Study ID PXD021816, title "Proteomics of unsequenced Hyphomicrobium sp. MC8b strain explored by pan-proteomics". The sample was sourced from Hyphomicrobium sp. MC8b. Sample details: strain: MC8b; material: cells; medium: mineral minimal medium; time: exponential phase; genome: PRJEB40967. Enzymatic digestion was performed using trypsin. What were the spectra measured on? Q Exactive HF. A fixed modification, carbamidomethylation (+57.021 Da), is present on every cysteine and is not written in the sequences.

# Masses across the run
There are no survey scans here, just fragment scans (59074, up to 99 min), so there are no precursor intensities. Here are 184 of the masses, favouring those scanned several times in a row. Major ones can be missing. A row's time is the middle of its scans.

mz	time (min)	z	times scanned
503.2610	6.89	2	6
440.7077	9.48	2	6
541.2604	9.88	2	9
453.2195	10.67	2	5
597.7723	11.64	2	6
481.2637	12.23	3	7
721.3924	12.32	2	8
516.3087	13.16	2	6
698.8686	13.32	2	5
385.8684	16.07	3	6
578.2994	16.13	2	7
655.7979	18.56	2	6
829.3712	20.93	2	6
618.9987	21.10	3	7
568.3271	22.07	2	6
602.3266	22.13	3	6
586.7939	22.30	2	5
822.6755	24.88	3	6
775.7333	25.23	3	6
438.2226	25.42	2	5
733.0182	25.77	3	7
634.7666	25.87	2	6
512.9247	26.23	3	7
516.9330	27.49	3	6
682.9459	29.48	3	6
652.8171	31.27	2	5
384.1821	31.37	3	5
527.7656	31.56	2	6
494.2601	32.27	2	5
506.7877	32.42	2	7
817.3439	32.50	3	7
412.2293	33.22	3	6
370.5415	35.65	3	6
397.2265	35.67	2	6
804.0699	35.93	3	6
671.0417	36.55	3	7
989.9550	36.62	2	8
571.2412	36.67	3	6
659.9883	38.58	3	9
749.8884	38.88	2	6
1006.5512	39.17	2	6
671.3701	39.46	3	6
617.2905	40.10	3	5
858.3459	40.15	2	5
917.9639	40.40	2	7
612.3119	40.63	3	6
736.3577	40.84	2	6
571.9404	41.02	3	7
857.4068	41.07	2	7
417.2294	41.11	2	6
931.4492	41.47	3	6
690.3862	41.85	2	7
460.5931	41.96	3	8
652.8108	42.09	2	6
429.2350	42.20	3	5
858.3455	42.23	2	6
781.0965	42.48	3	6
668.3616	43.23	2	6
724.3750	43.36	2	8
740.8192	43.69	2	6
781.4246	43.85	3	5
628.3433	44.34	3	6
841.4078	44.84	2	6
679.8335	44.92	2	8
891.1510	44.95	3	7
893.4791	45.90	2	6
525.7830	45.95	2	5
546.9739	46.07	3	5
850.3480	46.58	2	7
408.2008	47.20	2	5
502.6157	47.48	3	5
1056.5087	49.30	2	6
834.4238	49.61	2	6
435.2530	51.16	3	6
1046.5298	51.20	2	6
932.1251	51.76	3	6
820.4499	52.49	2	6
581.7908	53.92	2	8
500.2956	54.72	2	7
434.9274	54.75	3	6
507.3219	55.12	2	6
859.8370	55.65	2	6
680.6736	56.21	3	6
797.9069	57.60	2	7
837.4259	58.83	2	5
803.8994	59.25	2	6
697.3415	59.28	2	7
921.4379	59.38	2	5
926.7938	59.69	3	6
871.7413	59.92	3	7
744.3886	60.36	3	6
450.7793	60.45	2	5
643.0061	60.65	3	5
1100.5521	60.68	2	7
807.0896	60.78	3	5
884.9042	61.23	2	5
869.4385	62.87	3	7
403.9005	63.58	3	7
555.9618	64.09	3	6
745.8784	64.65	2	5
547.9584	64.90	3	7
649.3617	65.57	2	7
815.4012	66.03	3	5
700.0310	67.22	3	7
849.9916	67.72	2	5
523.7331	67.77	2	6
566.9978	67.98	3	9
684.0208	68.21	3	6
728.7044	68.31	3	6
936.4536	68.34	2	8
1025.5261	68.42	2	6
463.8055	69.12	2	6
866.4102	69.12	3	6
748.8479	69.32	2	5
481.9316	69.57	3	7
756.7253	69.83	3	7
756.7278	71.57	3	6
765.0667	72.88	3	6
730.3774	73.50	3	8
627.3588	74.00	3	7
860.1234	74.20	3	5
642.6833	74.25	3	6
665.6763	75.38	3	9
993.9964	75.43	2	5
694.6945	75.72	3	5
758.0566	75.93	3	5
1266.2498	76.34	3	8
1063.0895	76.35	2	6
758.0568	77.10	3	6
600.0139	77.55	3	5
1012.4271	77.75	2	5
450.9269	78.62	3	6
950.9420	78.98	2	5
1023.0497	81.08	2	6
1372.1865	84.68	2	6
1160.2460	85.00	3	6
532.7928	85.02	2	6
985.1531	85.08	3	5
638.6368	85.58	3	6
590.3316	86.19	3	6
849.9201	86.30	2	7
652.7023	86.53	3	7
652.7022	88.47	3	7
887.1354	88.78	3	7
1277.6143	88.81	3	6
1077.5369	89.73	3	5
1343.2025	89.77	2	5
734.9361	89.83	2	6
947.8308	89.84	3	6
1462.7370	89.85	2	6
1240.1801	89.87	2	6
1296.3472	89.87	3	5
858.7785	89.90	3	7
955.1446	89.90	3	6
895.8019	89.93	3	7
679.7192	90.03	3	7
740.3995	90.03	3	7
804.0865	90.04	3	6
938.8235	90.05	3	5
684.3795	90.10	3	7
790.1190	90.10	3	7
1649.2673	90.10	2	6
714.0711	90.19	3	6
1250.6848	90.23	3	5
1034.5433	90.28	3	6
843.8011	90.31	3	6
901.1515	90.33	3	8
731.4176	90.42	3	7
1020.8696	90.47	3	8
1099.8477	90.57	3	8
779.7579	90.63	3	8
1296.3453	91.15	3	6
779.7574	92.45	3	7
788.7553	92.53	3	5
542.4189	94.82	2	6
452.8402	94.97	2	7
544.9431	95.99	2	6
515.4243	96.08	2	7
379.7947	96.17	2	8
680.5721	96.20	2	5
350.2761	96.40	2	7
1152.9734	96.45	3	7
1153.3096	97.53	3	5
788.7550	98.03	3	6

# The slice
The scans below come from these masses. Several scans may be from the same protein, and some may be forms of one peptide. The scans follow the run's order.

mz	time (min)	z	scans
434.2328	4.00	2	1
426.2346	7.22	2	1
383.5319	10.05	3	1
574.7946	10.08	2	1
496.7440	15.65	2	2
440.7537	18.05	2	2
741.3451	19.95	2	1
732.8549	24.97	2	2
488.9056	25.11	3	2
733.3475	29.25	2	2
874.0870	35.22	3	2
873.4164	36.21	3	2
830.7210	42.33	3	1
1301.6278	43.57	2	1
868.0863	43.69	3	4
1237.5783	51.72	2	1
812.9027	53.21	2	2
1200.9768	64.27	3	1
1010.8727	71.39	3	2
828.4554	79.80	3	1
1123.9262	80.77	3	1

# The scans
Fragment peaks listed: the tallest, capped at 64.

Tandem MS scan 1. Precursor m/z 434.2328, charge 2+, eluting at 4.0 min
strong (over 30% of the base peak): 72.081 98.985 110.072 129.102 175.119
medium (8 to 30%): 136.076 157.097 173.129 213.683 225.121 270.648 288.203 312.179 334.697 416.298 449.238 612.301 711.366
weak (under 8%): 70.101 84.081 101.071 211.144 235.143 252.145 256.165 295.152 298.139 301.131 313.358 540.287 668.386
Interpreted peaks: 72.081 Imm-V, 129.102 a2, 110.072 Imm-H, 175.119 y1, 612.301 y4, 157.097 b2, 449.238 y3, 312.179 y2, 136.076 Imm-Y, 711.366 y5, 295.152 y2-NH3, 256.165 b3, 301.131 internal-YH, 298.139 y4-NH3++
Peptide call: GVVYHHR
Confidence: firm

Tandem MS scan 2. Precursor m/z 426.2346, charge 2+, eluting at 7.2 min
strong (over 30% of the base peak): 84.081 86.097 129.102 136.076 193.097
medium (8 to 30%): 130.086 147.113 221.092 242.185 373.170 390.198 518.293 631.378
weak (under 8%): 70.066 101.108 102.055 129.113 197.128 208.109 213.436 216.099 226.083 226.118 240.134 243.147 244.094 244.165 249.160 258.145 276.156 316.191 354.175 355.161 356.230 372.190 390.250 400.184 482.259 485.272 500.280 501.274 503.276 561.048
Interpreted peaks: 193.097 a2, 136.076 Imm-Y, 129.102 y1-H2O, 86.097 Imm-L/I, 84.081 Imm-K-NH3, 390.198 y3, 147.113 y1, 518.293 y4, 631.378 y5, 130.086 y1-NH3, 221.092 b2, 242.185 internal-LK, 373.170 y3-NH3, 244.094 internal-NE, 258.145 y2-H2O, 276.156 y2, 356.230 internal-LKN, 372.190 y3-H2O, 101.108 Imm-K, 102.055 Imm-E, 216.099 internal-NE-CO, 226.083 internal-NE-H2O, 500.280 y4-H2O, 485.272 internal-LKNE, 243.147 internal-KN, 316.191 y5++
Peptide call: GYLKNEK
Confidence: firm

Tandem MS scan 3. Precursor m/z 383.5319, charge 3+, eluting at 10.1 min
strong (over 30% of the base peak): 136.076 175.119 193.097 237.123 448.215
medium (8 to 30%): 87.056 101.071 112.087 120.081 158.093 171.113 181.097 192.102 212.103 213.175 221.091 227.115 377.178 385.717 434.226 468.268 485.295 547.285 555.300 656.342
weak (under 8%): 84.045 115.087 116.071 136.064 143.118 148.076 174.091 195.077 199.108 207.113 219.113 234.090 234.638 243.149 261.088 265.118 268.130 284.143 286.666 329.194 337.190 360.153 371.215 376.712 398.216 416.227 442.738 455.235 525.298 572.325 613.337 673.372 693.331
Interpreted peaks: 237.123 a2, 136.076 Imm-Y, 175.119 y1, 385.717 y7++, 112.087 Imm-R-NH3, 468.268 y4-NH3, 171.113 internal-PT-CO, 158.093 y1-NH3, 87.056 Imm-N, 181.097 internal-PT-H2O, 555.300 y5-NH3, 434.226 y8-NH3++, 485.295 y4, 212.103 internal-NP, 656.342 y6-NH3, 199.108 internal-PT, 442.738 y8++, 234.638 y4-NH3++, 673.372 y6, 243.149 y4++, 371.215 y3-NH3, 337.190 y6++, 286.666 y5++, 572.325 y5, 376.712 y7-H2O++, 398.216 internal-SPGR, 265.118 b2
Peptide call: TYNPTSPGRR
Confidence: firm

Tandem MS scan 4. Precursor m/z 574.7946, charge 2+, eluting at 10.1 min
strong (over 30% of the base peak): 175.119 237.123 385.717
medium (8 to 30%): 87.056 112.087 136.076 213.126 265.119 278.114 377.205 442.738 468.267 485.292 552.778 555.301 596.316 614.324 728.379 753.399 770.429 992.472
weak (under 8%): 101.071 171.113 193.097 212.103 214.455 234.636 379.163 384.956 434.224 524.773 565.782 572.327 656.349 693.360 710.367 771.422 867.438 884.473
Same neutral mass as scan 3, at another charge and at about the same time. The peaks in common include that scan's b2, y1, y4, y5, y7++ and y8++.
Interpreted peaks: 237.123 a2, 385.717 y7++, 175.119 y1, 265.119 b2, 770.429 y7, 753.399 y7-NH3, 442.738 y8++, 136.076 Imm-Y, 87.056 Imm-N, 596.316 internal-PTSPGR, 485.292 y4, 555.301 y5-NH3, 278.114 internal-YN, 112.087 Imm-R-NH3, 468.267 y4-NH3, 377.205 y7-NH3++, 867.438 y8-NH3, 434.224 y8-NH3++, 572.327 y5, 656.349 y6-NH3, 212.103 internal-NP, 884.473 y8, 379.163 b3
Peptide call: TYNPTSPGRR
Confidence: firm

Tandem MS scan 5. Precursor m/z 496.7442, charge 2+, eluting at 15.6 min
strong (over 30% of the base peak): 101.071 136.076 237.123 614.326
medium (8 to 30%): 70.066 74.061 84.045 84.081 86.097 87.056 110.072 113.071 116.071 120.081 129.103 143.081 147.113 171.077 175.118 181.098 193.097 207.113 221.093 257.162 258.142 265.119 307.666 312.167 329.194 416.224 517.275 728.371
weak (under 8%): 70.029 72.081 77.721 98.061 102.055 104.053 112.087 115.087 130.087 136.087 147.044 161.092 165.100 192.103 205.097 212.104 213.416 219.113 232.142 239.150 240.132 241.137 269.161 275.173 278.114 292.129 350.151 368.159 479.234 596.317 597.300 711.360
Relative to scan 3, the neutral mass is about 156.10 Da lighter. The peaks in common include scan 3's b2 and y1. Moved by the same mass, divided by the ion's charge: scan 3's y4 to 329.194 (y3 here), y5 to 416.224 (y4 here), y6 to 517.275 (y5 here), y7++ to 307.666 (y6++ here).
Interpreted peaks: 237.123 a2, 136.076 Imm-Y, 614.326 y6, 70.066 Imm-P, 728.371 y7, 87.056 Imm-N, 329.194 y3, 175.118 y1, 312.167 y3-NH3, 74.061 a1, 265.119 b2, 517.275 y5, 416.224 y4, 307.666 y6++, 278.114 internal-YN, 112.087 Imm-R-NH3, 232.142 y2, 212.104 internal-NP, 596.317 y6-H2O, 597.300 y6-NH3
Peptide call: TYNPTSPGR
Confidence: firm

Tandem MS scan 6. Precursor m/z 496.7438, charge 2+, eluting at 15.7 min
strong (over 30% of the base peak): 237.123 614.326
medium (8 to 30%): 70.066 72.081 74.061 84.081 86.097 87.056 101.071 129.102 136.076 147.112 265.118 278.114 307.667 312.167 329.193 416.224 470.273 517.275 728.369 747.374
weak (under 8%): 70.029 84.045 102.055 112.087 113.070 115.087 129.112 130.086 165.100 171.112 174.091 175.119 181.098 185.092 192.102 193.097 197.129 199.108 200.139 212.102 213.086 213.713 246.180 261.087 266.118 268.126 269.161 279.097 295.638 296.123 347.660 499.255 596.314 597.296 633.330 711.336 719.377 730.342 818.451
The same precursor as scan 5 and at about the same time. The peaks in common include that scan's b2, y1, y3, y4, y5, y6, y6++ and y7.
Interpreted peaks: 237.123 a2, 614.326 y6, 136.076 Imm-Y, 87.056 Imm-N, 329.193 y3, 70.066 Imm-P, 312.167 y3-NH3, 728.369 y7, 517.275 y5, 265.118 b2, 416.224 y4, 74.061 a1, 307.667 y6++, 278.114 internal-YN, 175.119 y1, 212.102 internal-NP, 597.296 y6-NH3, 171.112 internal-PT-CO, 112.087 Imm-R-NH3, 596.314 y6-H2O, 711.336 y7-NH3, 129.112 Imm-R, 181.098 internal-PT-H2O, 199.108 internal-PT, 185.092 internal-SP
Peptide call: TYNPTSPGR
Confidence: firm

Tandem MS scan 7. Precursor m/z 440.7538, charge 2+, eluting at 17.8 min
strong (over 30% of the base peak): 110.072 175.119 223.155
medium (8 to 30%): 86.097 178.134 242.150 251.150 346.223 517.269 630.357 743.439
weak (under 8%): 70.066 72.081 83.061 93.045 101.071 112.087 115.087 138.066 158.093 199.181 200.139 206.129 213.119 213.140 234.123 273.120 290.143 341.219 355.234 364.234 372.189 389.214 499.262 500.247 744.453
Interpreted peaks: 110.072 Imm-H, 223.155 a2, 175.119 y1, 630.357 y5, 251.150 b2, 743.439 y6, 86.097 Imm-L/I, 346.223 b3-H2O, 242.150 internal-IQ, 517.269 y4, 273.120 y2-NH3, 158.093 y1-NH3, 101.071 Imm-Q, 372.189 y3-NH3, 112.087 Imm-R-NH3, 389.214 y3, 500.247 y4-NH3, 355.234 internal-LIQ, 499.262 y4-H2O, 290.143 y2, 364.234 b3, 72.081 Imm-V, 341.219 internal-IQV
Peptide call: HLIQVDR
Confidence: firm

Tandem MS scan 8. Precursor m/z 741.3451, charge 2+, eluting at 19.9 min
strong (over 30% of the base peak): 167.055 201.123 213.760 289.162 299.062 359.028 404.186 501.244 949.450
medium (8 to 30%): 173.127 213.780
Interpreted peaks: 289.162 y3, 201.123 b2, 949.450 y9, 404.186 y4, 501.244 y5, 173.127 a2
Peptide call: SIAM[Oxidation]NPVDHPN[Deamidated]GGR
Confidence: good

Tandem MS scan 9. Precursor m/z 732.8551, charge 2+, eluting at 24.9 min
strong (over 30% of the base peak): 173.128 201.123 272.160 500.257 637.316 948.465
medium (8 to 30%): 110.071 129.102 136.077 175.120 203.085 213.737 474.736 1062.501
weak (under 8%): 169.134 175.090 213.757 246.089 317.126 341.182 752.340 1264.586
Interpreted peaks: 637.316 y6, 948.465 y9, 201.123 b2, 173.128 a2, 272.160 b3, 500.257 y5, 474.736 y9++, 1062.501 b10, 175.120 y1, 110.071 Imm-H, 203.085 internal-AM, 317.126 internal-AMN, 752.340 y7, 1264.586 y12, 246.089 internal-MN, 175.090 internal-AM-CO
Peptide call: SIAMNPVDHPNGGR
Confidence: firm

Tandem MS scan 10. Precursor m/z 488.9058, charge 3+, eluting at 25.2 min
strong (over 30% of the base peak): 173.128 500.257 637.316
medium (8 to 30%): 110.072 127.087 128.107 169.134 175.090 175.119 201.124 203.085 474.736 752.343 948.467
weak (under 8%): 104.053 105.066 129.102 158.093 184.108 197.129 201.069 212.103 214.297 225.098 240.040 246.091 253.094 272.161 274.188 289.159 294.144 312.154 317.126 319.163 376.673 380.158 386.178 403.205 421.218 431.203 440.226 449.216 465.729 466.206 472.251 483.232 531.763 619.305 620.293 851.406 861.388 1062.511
Same neutral mass as scan 9, at another charge and at about the same time. Shared peaks include scan 9's b3, b10, y1, y5, y6, y7, y9 and y9++.
Interpreted peaks: 173.128 a2, 500.257 y5, 637.316 y6, 201.124 b2, 175.090 internal-AM-CO, 474.736 y9++, 752.343 y7, 169.134 internal-PV-CO, 175.119 y1, 948.467 y9, 110.072 Imm-H, 203.085 internal-AM, 312.154 internal-PVD, 272.161 b3, 403.205 b4, 104.053 Imm-M, 319.163 y6++, 449.216 internal-PVDH, 253.094 internal-DH, 386.178 y4-NH3, 620.293 y6-NH3, 246.091 internal-MN, 376.673 y7++, 158.093 y1-NH3, 225.098 internal-DH-CO, 212.103 internal-NP, 851.406 y8, 483.232 b9++, 1062.511 b10, 184.108 internal-NP-CO, 317.126 internal-AMN, 197.129 internal-PV, 465.729 y9-H2O++, 531.763 b10++, 289.159 y3
Peptide call: SIAMNPVDHPNGGR
Confidence: firm

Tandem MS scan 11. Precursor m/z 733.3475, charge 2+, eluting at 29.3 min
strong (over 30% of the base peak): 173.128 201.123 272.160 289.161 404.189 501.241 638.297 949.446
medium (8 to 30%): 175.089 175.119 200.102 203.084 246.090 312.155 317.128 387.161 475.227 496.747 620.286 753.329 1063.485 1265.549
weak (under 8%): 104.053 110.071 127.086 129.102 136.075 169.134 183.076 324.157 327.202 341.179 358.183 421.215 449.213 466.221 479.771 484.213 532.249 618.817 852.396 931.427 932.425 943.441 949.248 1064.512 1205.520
Compared with scan 9, the neutral mass is about 0.98 Da heavier. The peaks in common include that scan's b2, b3 and y1. Moved by the same mass, divided by the ion's charge: scan 9's y5 to 501.241, y6 to 638.297, y7 to 753.329, y9 to 949.446, y9++ to 475.227.
Interpreted peaks: 289.161 y3, 272.160 b3, 173.128 a2, 201.123 b2, 949.446 y9, 501.241 y5, 404.189 y4, 638.297 y6, 475.227 y9++, 175.119 y1, 1063.485 y10, 203.084 internal-AM, 753.329 y7, 312.155 internal-PVD, 175.089 internal-AM-CO, 317.128 internal-AMN, 387.161 y4-NH3, 246.090 internal-MN, 449.213 internal-PVDH, 466.221 y9-H2O++, 532.249 y10++, 932.425 y9-NH3, 104.053 Imm-M, 852.396 y8, 484.213 y5-NH3, 110.071 Imm-H
Peptide call: SIAMNPVDHPN[Deamidated]GGR
Confidence: firm

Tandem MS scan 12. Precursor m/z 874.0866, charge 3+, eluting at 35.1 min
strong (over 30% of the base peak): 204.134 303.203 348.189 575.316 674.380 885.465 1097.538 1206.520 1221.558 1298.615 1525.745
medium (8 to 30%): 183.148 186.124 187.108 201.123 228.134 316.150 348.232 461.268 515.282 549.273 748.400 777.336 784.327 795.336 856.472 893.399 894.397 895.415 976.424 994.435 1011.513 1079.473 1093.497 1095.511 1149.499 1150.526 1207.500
Interpreted peaks: 204.134 y2, 1097.538 y10, 303.203 y3, 1298.615 y12, 885.465 y8, 1221.558 b12, 1525.745 y15, 994.435 b9, 549.273 y10++, 748.400 y7, 1093.497 b10, 515.282 b5, 228.134 internal-VGA, 201.123 internal-TV, 976.424 b9-H2O, 1150.526 b11, 186.124 y2-H2O, 187.108 y2-NH3
Peptide call: KVSAECM[Oxidation]ATVGAVSNPDHMNTVVGK at M+2
Confidence: firm

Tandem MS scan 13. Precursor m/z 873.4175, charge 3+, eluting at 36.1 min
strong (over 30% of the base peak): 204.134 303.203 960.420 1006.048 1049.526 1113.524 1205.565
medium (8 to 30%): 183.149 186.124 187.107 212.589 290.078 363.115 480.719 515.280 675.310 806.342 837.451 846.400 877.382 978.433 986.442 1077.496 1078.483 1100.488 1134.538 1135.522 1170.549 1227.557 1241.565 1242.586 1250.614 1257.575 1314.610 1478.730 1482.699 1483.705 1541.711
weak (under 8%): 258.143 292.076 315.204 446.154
Interpreted peaks: 204.134 y2, 303.203 y3, 1113.524 y10, 1049.526 y10-CH4SO, 1205.565 b12, 960.420 b9-H2O, 877.382 b8, 978.433 b9, 186.124 y2-H2O, 1250.614 y12-CH4SO, 1077.496 b10, 837.451 y8-CH4SO, 806.342 b7, 675.310 b6, 515.280 b5, 1100.488 b21-NH3++, 1314.610 y12, 1227.557 y11, 363.115 internal-CMA, 1134.538 b11, 480.719 b9-H2O++, 187.107 y2-NH3, 1541.711 y15, 290.078 internal-EC, 292.076 internal-CM, 315.204 b3, 258.143 b5++
Peptide call: KVSAECMATVGAVSNPDHM[Oxidation]NTVVGK
Confidence: firm

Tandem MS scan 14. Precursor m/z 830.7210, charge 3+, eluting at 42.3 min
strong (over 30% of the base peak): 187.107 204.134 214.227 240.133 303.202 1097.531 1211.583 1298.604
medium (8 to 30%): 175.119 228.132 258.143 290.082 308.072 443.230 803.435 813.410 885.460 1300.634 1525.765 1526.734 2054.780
Interpreted peaks: 204.134 y2, 303.202 y3, 240.133 b3-H2O, 1298.604 y12, 1097.531 y10, 187.107 b2, 1211.583 y11, 308.072 internal-CM[Oxidation], 1525.765 y15, 885.460 y8, 228.132 internal-VGA, 290.082 internal-EC, 258.143 b3, 443.230 y8++
Peptide call: VSAECM[Oxidation]ATVGAVSNPDHMNTVVGK
Confidence: good

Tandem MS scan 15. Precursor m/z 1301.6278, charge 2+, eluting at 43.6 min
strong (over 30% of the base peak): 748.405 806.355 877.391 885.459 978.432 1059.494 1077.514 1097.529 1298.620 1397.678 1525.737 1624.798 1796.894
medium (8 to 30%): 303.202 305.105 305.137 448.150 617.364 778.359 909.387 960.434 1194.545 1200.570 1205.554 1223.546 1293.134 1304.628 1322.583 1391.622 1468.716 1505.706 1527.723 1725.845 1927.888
Compared with scan 13, the neutral mass is about 15.99 Da lighter. The peaks in common include that scan's b7, b8, b9, b10, b12 and y3. Shifted by that mass: that scan's y10 to 1097.529, y12 to 1298.620, y15 to 1525.737.
Interpreted peaks: 1525.737 y15, 885.459 y8, 1097.529 y10, 1077.514 b10, 1298.620 y12, 877.391 b8, 1059.494 b10-H2O, 1624.798 y16, 1796.894 y18, 978.432 b9, 748.405 y7, 1397.678 y13, 806.355 b7, 1725.845 y17, 1205.554 b12, 617.364 y6, 960.434 b9-H2O, 1304.628 b13, 1468.716 y14, 1194.545 y11-NH3, 1293.134 precursor-NH3++, 1505.706 b15, 778.359 a7, 303.202 y3, 448.150 internal-SAEC
Peptide call: KVSAECMATVGAVSNPDHMNTVVGK
Confidence: firm

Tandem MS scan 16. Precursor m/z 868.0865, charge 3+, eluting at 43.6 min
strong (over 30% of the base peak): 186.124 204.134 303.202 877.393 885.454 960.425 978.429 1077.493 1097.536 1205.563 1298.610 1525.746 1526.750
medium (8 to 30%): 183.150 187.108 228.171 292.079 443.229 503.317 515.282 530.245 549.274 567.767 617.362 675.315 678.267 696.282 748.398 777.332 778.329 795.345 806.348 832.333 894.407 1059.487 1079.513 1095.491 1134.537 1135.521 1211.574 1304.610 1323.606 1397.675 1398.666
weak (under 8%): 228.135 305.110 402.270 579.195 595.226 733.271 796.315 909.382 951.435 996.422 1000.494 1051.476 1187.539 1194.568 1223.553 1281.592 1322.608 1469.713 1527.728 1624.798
The same neutral mass as scan 15, at another charge and at about the same time. Recurring here: that scan's y6, y7, y8, y10, y12, y13, y15 and y16.
Interpreted peaks: 204.134 y2, 1097.536 y10, 303.202 y3, 978.429 b9, 1298.610 y12, 1205.563 b12, 1077.493 b10, 877.393 b8, 885.454 y8, 186.124 y2-H2O, 1526.750 y15 M+1, 1525.746 y15, 960.425 b9-H2O, 1134.537 b11, 549.274 y10++, 617.362 y6, 748.398 y7, 1059.487 b10-H2O, 1211.574 y11, 806.348 b7, 515.282 b5, 1079.513 y10-H2O, 675.315 b6, 567.767 b11++, 228.171 b2, 292.079 internal-CM, 1135.521 y22-H2O++, 187.108 y2-NH3, 1304.610 b13, 1397.675 y13, 530.245 b10-H2O++, 443.229 y8++, 503.317 y5, 1187.539 b12-H2O, 1281.592 y12-NH3, 1000.494 y9, 402.270 y4, 1624.798 y16, 595.226 internal-PDHMN, 228.135 internal-VGA, 1194.568 y11-NH3
Peptide call: KVSAECMATVGAVSNPDHMNTVVGK
Confidence: firm

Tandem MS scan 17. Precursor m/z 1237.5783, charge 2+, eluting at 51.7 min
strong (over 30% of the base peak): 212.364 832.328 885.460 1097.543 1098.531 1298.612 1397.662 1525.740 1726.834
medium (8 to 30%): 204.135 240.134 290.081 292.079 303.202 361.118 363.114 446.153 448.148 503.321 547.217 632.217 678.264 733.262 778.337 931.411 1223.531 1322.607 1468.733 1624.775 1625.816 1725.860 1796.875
Against scan 14, this peptide measures about 16.00 Da lighter. Recurring here: scan 14's y2, y3, y8, y10, y12 and y15.
Interpreted peaks: 1525.740 y15, 1097.543 y10, 885.460 y8, 1298.612 y12, 1397.662 y13, 832.328 b8-H2O, 303.202 y3, 1725.860 y17, 363.114 internal-CMA, 931.411 b9-H2O, 1796.875 y18, 240.134 b3-H2O, 204.135 y2, 361.118 internal-AEC, 448.148 internal-SAEC, 1468.733 y14, 290.081 internal-EC, 547.217 b5, 292.079 internal-CM, 503.321 y5, 678.264 b6
Peptide call: VSAECMATVGAVSNPDHMNTVVGK
Confidence: firm

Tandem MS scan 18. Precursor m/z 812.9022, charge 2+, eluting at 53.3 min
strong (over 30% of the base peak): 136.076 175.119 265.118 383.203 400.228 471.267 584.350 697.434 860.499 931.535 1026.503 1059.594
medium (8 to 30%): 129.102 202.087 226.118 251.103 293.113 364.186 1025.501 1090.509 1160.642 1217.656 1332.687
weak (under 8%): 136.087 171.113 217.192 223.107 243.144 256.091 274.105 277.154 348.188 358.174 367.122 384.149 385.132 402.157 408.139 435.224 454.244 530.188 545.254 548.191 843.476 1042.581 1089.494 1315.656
Interpreted peaks: 136.076 Imm-Y, 860.499 y7, 931.535 y8, 400.228 y3, 471.267 y4, 584.350 y5, 697.434 y6, 1059.594 y9, 265.118 a2, 383.203 y3-NH3, 175.119 y1, 1332.687 y12, 293.113 b2, 1217.656 y11, 226.118 internal-PQ, 1160.642 y10, 408.139 b3, 256.091 internal-DGT-H2O, 1315.656 y12-NH3, 454.244 y4-NH3, 843.476 y7-NH3, 274.105 internal-DGT, 277.154 internal-YI, 358.174 internal-GTQA
Peptide call: YEDGTQAYILAPQR
Confidence: firm

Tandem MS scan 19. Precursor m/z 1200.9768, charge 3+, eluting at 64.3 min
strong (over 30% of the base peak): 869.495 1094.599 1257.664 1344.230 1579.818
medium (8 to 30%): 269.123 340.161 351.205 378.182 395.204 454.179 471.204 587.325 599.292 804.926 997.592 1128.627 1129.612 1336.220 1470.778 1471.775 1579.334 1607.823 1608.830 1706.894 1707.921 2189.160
Interpreted peaks: 869.495 y9, 1344.230 y26++, 1094.599 y21++, 1257.664 y12, 1608.830 y15 M+1, 1471.775 y14 M+1, 1706.894 y16, 1470.778 y14, 1579.334 y31++, 1607.823 y15, 997.592 y10, 1128.627 y11, 587.325 y6, 340.161 internal-PGNA, 269.123 internal-PGN
Peptide call: VDVKPGNAMPLSAMPIGTIVHNVEMKPGKGGQVAR at M+2
Confidence: fair
Other contenders: VDVKPGN[Deamidated]AMPLSAMPIGTIVHNVEMKPGKGGQVAR at M+1, speculative

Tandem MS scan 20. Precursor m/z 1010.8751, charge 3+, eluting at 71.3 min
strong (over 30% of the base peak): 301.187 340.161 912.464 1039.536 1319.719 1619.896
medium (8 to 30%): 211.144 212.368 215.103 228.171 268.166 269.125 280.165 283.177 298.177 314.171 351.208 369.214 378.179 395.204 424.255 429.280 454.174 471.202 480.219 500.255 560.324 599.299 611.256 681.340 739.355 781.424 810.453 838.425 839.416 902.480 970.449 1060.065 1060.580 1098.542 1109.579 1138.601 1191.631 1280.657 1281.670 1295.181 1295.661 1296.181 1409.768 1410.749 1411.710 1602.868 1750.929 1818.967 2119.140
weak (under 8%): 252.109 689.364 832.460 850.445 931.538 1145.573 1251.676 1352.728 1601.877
Interpreted peaks: 301.187 y3, 1619.896 y15, 912.464 b9, 1039.536 y9, 340.161 internal-PGNA, 471.202 internal-PGNAM, 1138.601 y10, 228.171 internal-VK, 1411.710 b14, 280.165 internal-PLS-H2O, 810.453 y15++, 902.480 y8, 269.125 internal-PGN, 1409.768 y13, 369.214 internal-PLSA, 500.255 internal-PLSAM, 215.103 b2, 1191.631 b12-H2O, 1060.065 y20++, 211.144 internal-PL, 429.280 y4, 314.171 b3, 1295.181 y25++, 2119.140 y20, 560.324 y5, 1281.670 b13 M+1, 283.177 y3-H2O, 781.424 b8, 480.219 internal-HNVE, 1280.657 b13, 298.177 internal-PLS, 1750.929 y16, 1602.868 y15-NH3, 424.255 b4-H2O, 268.166 internal-PIG, 689.364 y6, 1601.877 y15-H2O, 252.109 internal-HN, 1251.676 y11, 1352.728 y12
Peptide call: VDVKPGNAMPLSAMPIGTIVHNVEMKPGK
Confidence: fair
Other contenders: VDVKPGNAMPLASMPIGTIVHNVEMKPGK, speculative

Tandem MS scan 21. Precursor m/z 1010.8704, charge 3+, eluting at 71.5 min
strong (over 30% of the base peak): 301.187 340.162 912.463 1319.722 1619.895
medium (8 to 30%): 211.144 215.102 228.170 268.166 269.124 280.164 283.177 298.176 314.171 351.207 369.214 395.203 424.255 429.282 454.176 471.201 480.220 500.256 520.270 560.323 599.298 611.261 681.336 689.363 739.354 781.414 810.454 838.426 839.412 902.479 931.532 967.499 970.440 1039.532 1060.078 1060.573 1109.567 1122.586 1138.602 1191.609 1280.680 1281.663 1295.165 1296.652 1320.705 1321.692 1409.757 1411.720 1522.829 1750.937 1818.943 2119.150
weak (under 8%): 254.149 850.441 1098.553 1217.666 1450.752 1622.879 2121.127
Interpreted peaks: 301.187 y3, 1619.895 y15, 912.463 b9, 340.162 internal-PGNA, 228.170 internal-VK, 1060.573 y20++ M+1, 471.201 internal-PGNAM, 1411.720 b14, 1039.532 y9, 1409.757 y13, 369.214 internal-PLSA, 1138.602 y10, 280.164 internal-PLS-H2O, 810.454 y15++, 902.479 y8, 215.102 b2, 269.124 internal-PGN, 500.256 internal-PLSAM, 1191.609 b12-H2O, 429.282 y4, 211.144 internal-PL, 2119.150 y20, 1280.680 b13, 1060.078 y20++, 298.176 internal-PLS, 268.166 internal-PIG, 560.323 y5, 283.177 y3-H2O, 480.220 internal-HNVE, 689.363 y6, 424.255 b4-H2O, 1522.829 y14, 520.270 y9++, 1750.937 y16, 314.171 b3, 781.414 b8, 1295.165 y25++, 1122.586 b11
Peptide call: VDVKPGNAMPLSAMPIGTIVHNVEMKPGK
Confidence: good
Other contenders: VDVKPGNAMPLASMPIGTIVHNVEMKPGK, speculative

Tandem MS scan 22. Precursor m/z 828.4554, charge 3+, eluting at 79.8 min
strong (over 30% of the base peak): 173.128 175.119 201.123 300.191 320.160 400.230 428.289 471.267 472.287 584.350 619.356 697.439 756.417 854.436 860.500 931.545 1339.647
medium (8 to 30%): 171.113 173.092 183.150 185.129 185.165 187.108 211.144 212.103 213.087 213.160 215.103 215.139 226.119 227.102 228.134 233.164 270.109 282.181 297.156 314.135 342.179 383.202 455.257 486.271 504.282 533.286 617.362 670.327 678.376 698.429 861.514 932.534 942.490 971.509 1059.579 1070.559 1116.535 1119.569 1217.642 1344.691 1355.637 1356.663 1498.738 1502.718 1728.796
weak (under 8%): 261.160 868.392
Interpreted peaks: 584.350 y5, 471.267 y4, 697.439 y6, 175.119 y1, 400.230 y3, 320.160 b3, 860.500 y7, 931.545 y8, 383.202 y3-NH3, 173.092 b2, 617.362 b6, 282.181 internal-LAP, 486.271 b5-H2O, 504.282 b5, 297.156 internal-APQ
Peptide call: TAFIALIKYQDGTQAYILAPQR at M+2
Confidence: fair
Other contenders: TAFIALLKYEDGTQAYILAPQR at M+1, speculative

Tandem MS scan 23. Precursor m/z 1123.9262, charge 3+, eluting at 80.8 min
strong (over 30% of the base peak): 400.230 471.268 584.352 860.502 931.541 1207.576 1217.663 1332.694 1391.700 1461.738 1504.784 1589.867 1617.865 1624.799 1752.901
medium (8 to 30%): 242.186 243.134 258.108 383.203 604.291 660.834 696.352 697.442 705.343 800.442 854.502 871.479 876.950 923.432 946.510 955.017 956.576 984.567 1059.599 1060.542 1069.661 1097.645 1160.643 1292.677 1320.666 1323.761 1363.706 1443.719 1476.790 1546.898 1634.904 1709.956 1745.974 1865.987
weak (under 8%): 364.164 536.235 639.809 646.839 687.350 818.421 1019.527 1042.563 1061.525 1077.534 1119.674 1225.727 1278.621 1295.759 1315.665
Interpreted peaks: 1624.799 y14, 1217.663 y11, 1504.784 b13, 1461.738 y13, 1617.865 b14, 1332.694 y12, 400.230 y3, 1391.700 b12, 1207.576 b10, 1752.901 y15, 1589.867 a14, 471.268 y4, 931.541 y8, 860.502 y7, 584.352 y5, 1059.599 y9, 1476.790 a13, 697.442 y6, 604.291 b10++, 1320.666 b11, 696.352 b12++, 383.203 y3-NH3, 1160.643 y10, 660.834 b11++, 243.134 b2, 1865.987 y16, 242.186 internal-IK, 955.017 b16++, 1443.719 y13-H2O, 876.950 y15++, 946.510 b16-NH3++, 1745.974 b15, 1363.706 a12, 536.235 internal-KYED, 1042.563 y9-NH3, 1315.665 y12-NH3, 687.350 b12-H2O++
Peptide call: LEYDPNRTAFIALIKYEDGTQAYILAPQR
Confidence: tentative
Other contenders: LEYDPNRTAFIALLKYEDGTQAYILAPQR, tentative

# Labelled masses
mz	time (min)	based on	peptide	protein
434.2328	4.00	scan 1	GVVYHHR	3-methylmercaptopropionyl-CoA ligase (A0A1I7NLV0)
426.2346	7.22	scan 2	GYLKNEK	a variant or close relative of 3-methylmercaptopropionyl-CoA ligase (A0A1I7NLV0)
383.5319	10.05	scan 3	TYNPTSPGRR	rplB
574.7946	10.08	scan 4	TYNPTSPGRR	rplB
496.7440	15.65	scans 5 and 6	TYNPTSPGR	rplB
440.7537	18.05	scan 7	HLIQVDR	rplB
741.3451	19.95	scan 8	SIAM[Oxidation]NPVDHPN[Deamidated]GGR	rplB
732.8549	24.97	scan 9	SIAMNPVDHPNGGR	rplB
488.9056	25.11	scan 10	SIAMNPVDHPNGGR	rplB
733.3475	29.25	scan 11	SIAMNPVDHPN[Deamidated]GGR	rplB
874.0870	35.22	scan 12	KVSAECM[Oxidation]ATVGAVSNPDHMNTVVGK at M+2	a variant or close relative of rplB
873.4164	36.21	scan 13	KVSAECMATVGAVSNPDHM[Oxidation]NTVVGK	a variant or close relative of rplB
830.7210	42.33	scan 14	VSAECM[Oxidation]ATVGAVSNPDHMNTVVGK	a variant or close relative of rplB
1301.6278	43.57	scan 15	KVSAECMATVGAVSNPDHMNTVVGK	a variant or close relative of rplB
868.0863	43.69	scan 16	KVSAECMATVGAVSNPDHMNTVVGK	a variant or close relative of rplB
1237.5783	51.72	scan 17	VSAECMATVGAVSNPDHMNTVVGK	a variant or close relative of rplB
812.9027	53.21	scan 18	YEDGTQAYILAPQR	rplB
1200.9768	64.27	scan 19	VDVKPGNAMPLSAMPIGTIVHNVEMKPGKGGQVAR at M+2 (uncertain)	rplB
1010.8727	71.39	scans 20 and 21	VDVKPGNAMPLSAMPIGTIVHNVEMKPGK	rplB
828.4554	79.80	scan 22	TAFIALIKYQDGTQAYILAPQR at M+2 (uncertain)	a variant or close relative of rplB, if the peptide is right
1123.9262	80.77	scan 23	LEYDPNRTAFIALIKYEDGTQAYILAPQR (I or L uncertain)	rplB

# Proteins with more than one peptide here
- Scans 1 and 2: 2 peptides of 3-methylmercaptopropionyl-CoA ligase (SAMN04488557_2622, A0A1I7NLV0, Hyphomicrobium facile) or of its close relatives.
- Scans 3, 4, 5, 6, 7, 8, 9, 10, 11, 12, 13, 14, 15, 16, 17, 18, 19, 21 and 23: 10 peptides of Large ribosomal subunit protein uL2 (rplB, A0A1I7ND60, Hyphomicrobium facile) or of its close relatives. Scans 20 and 22 may belong here too.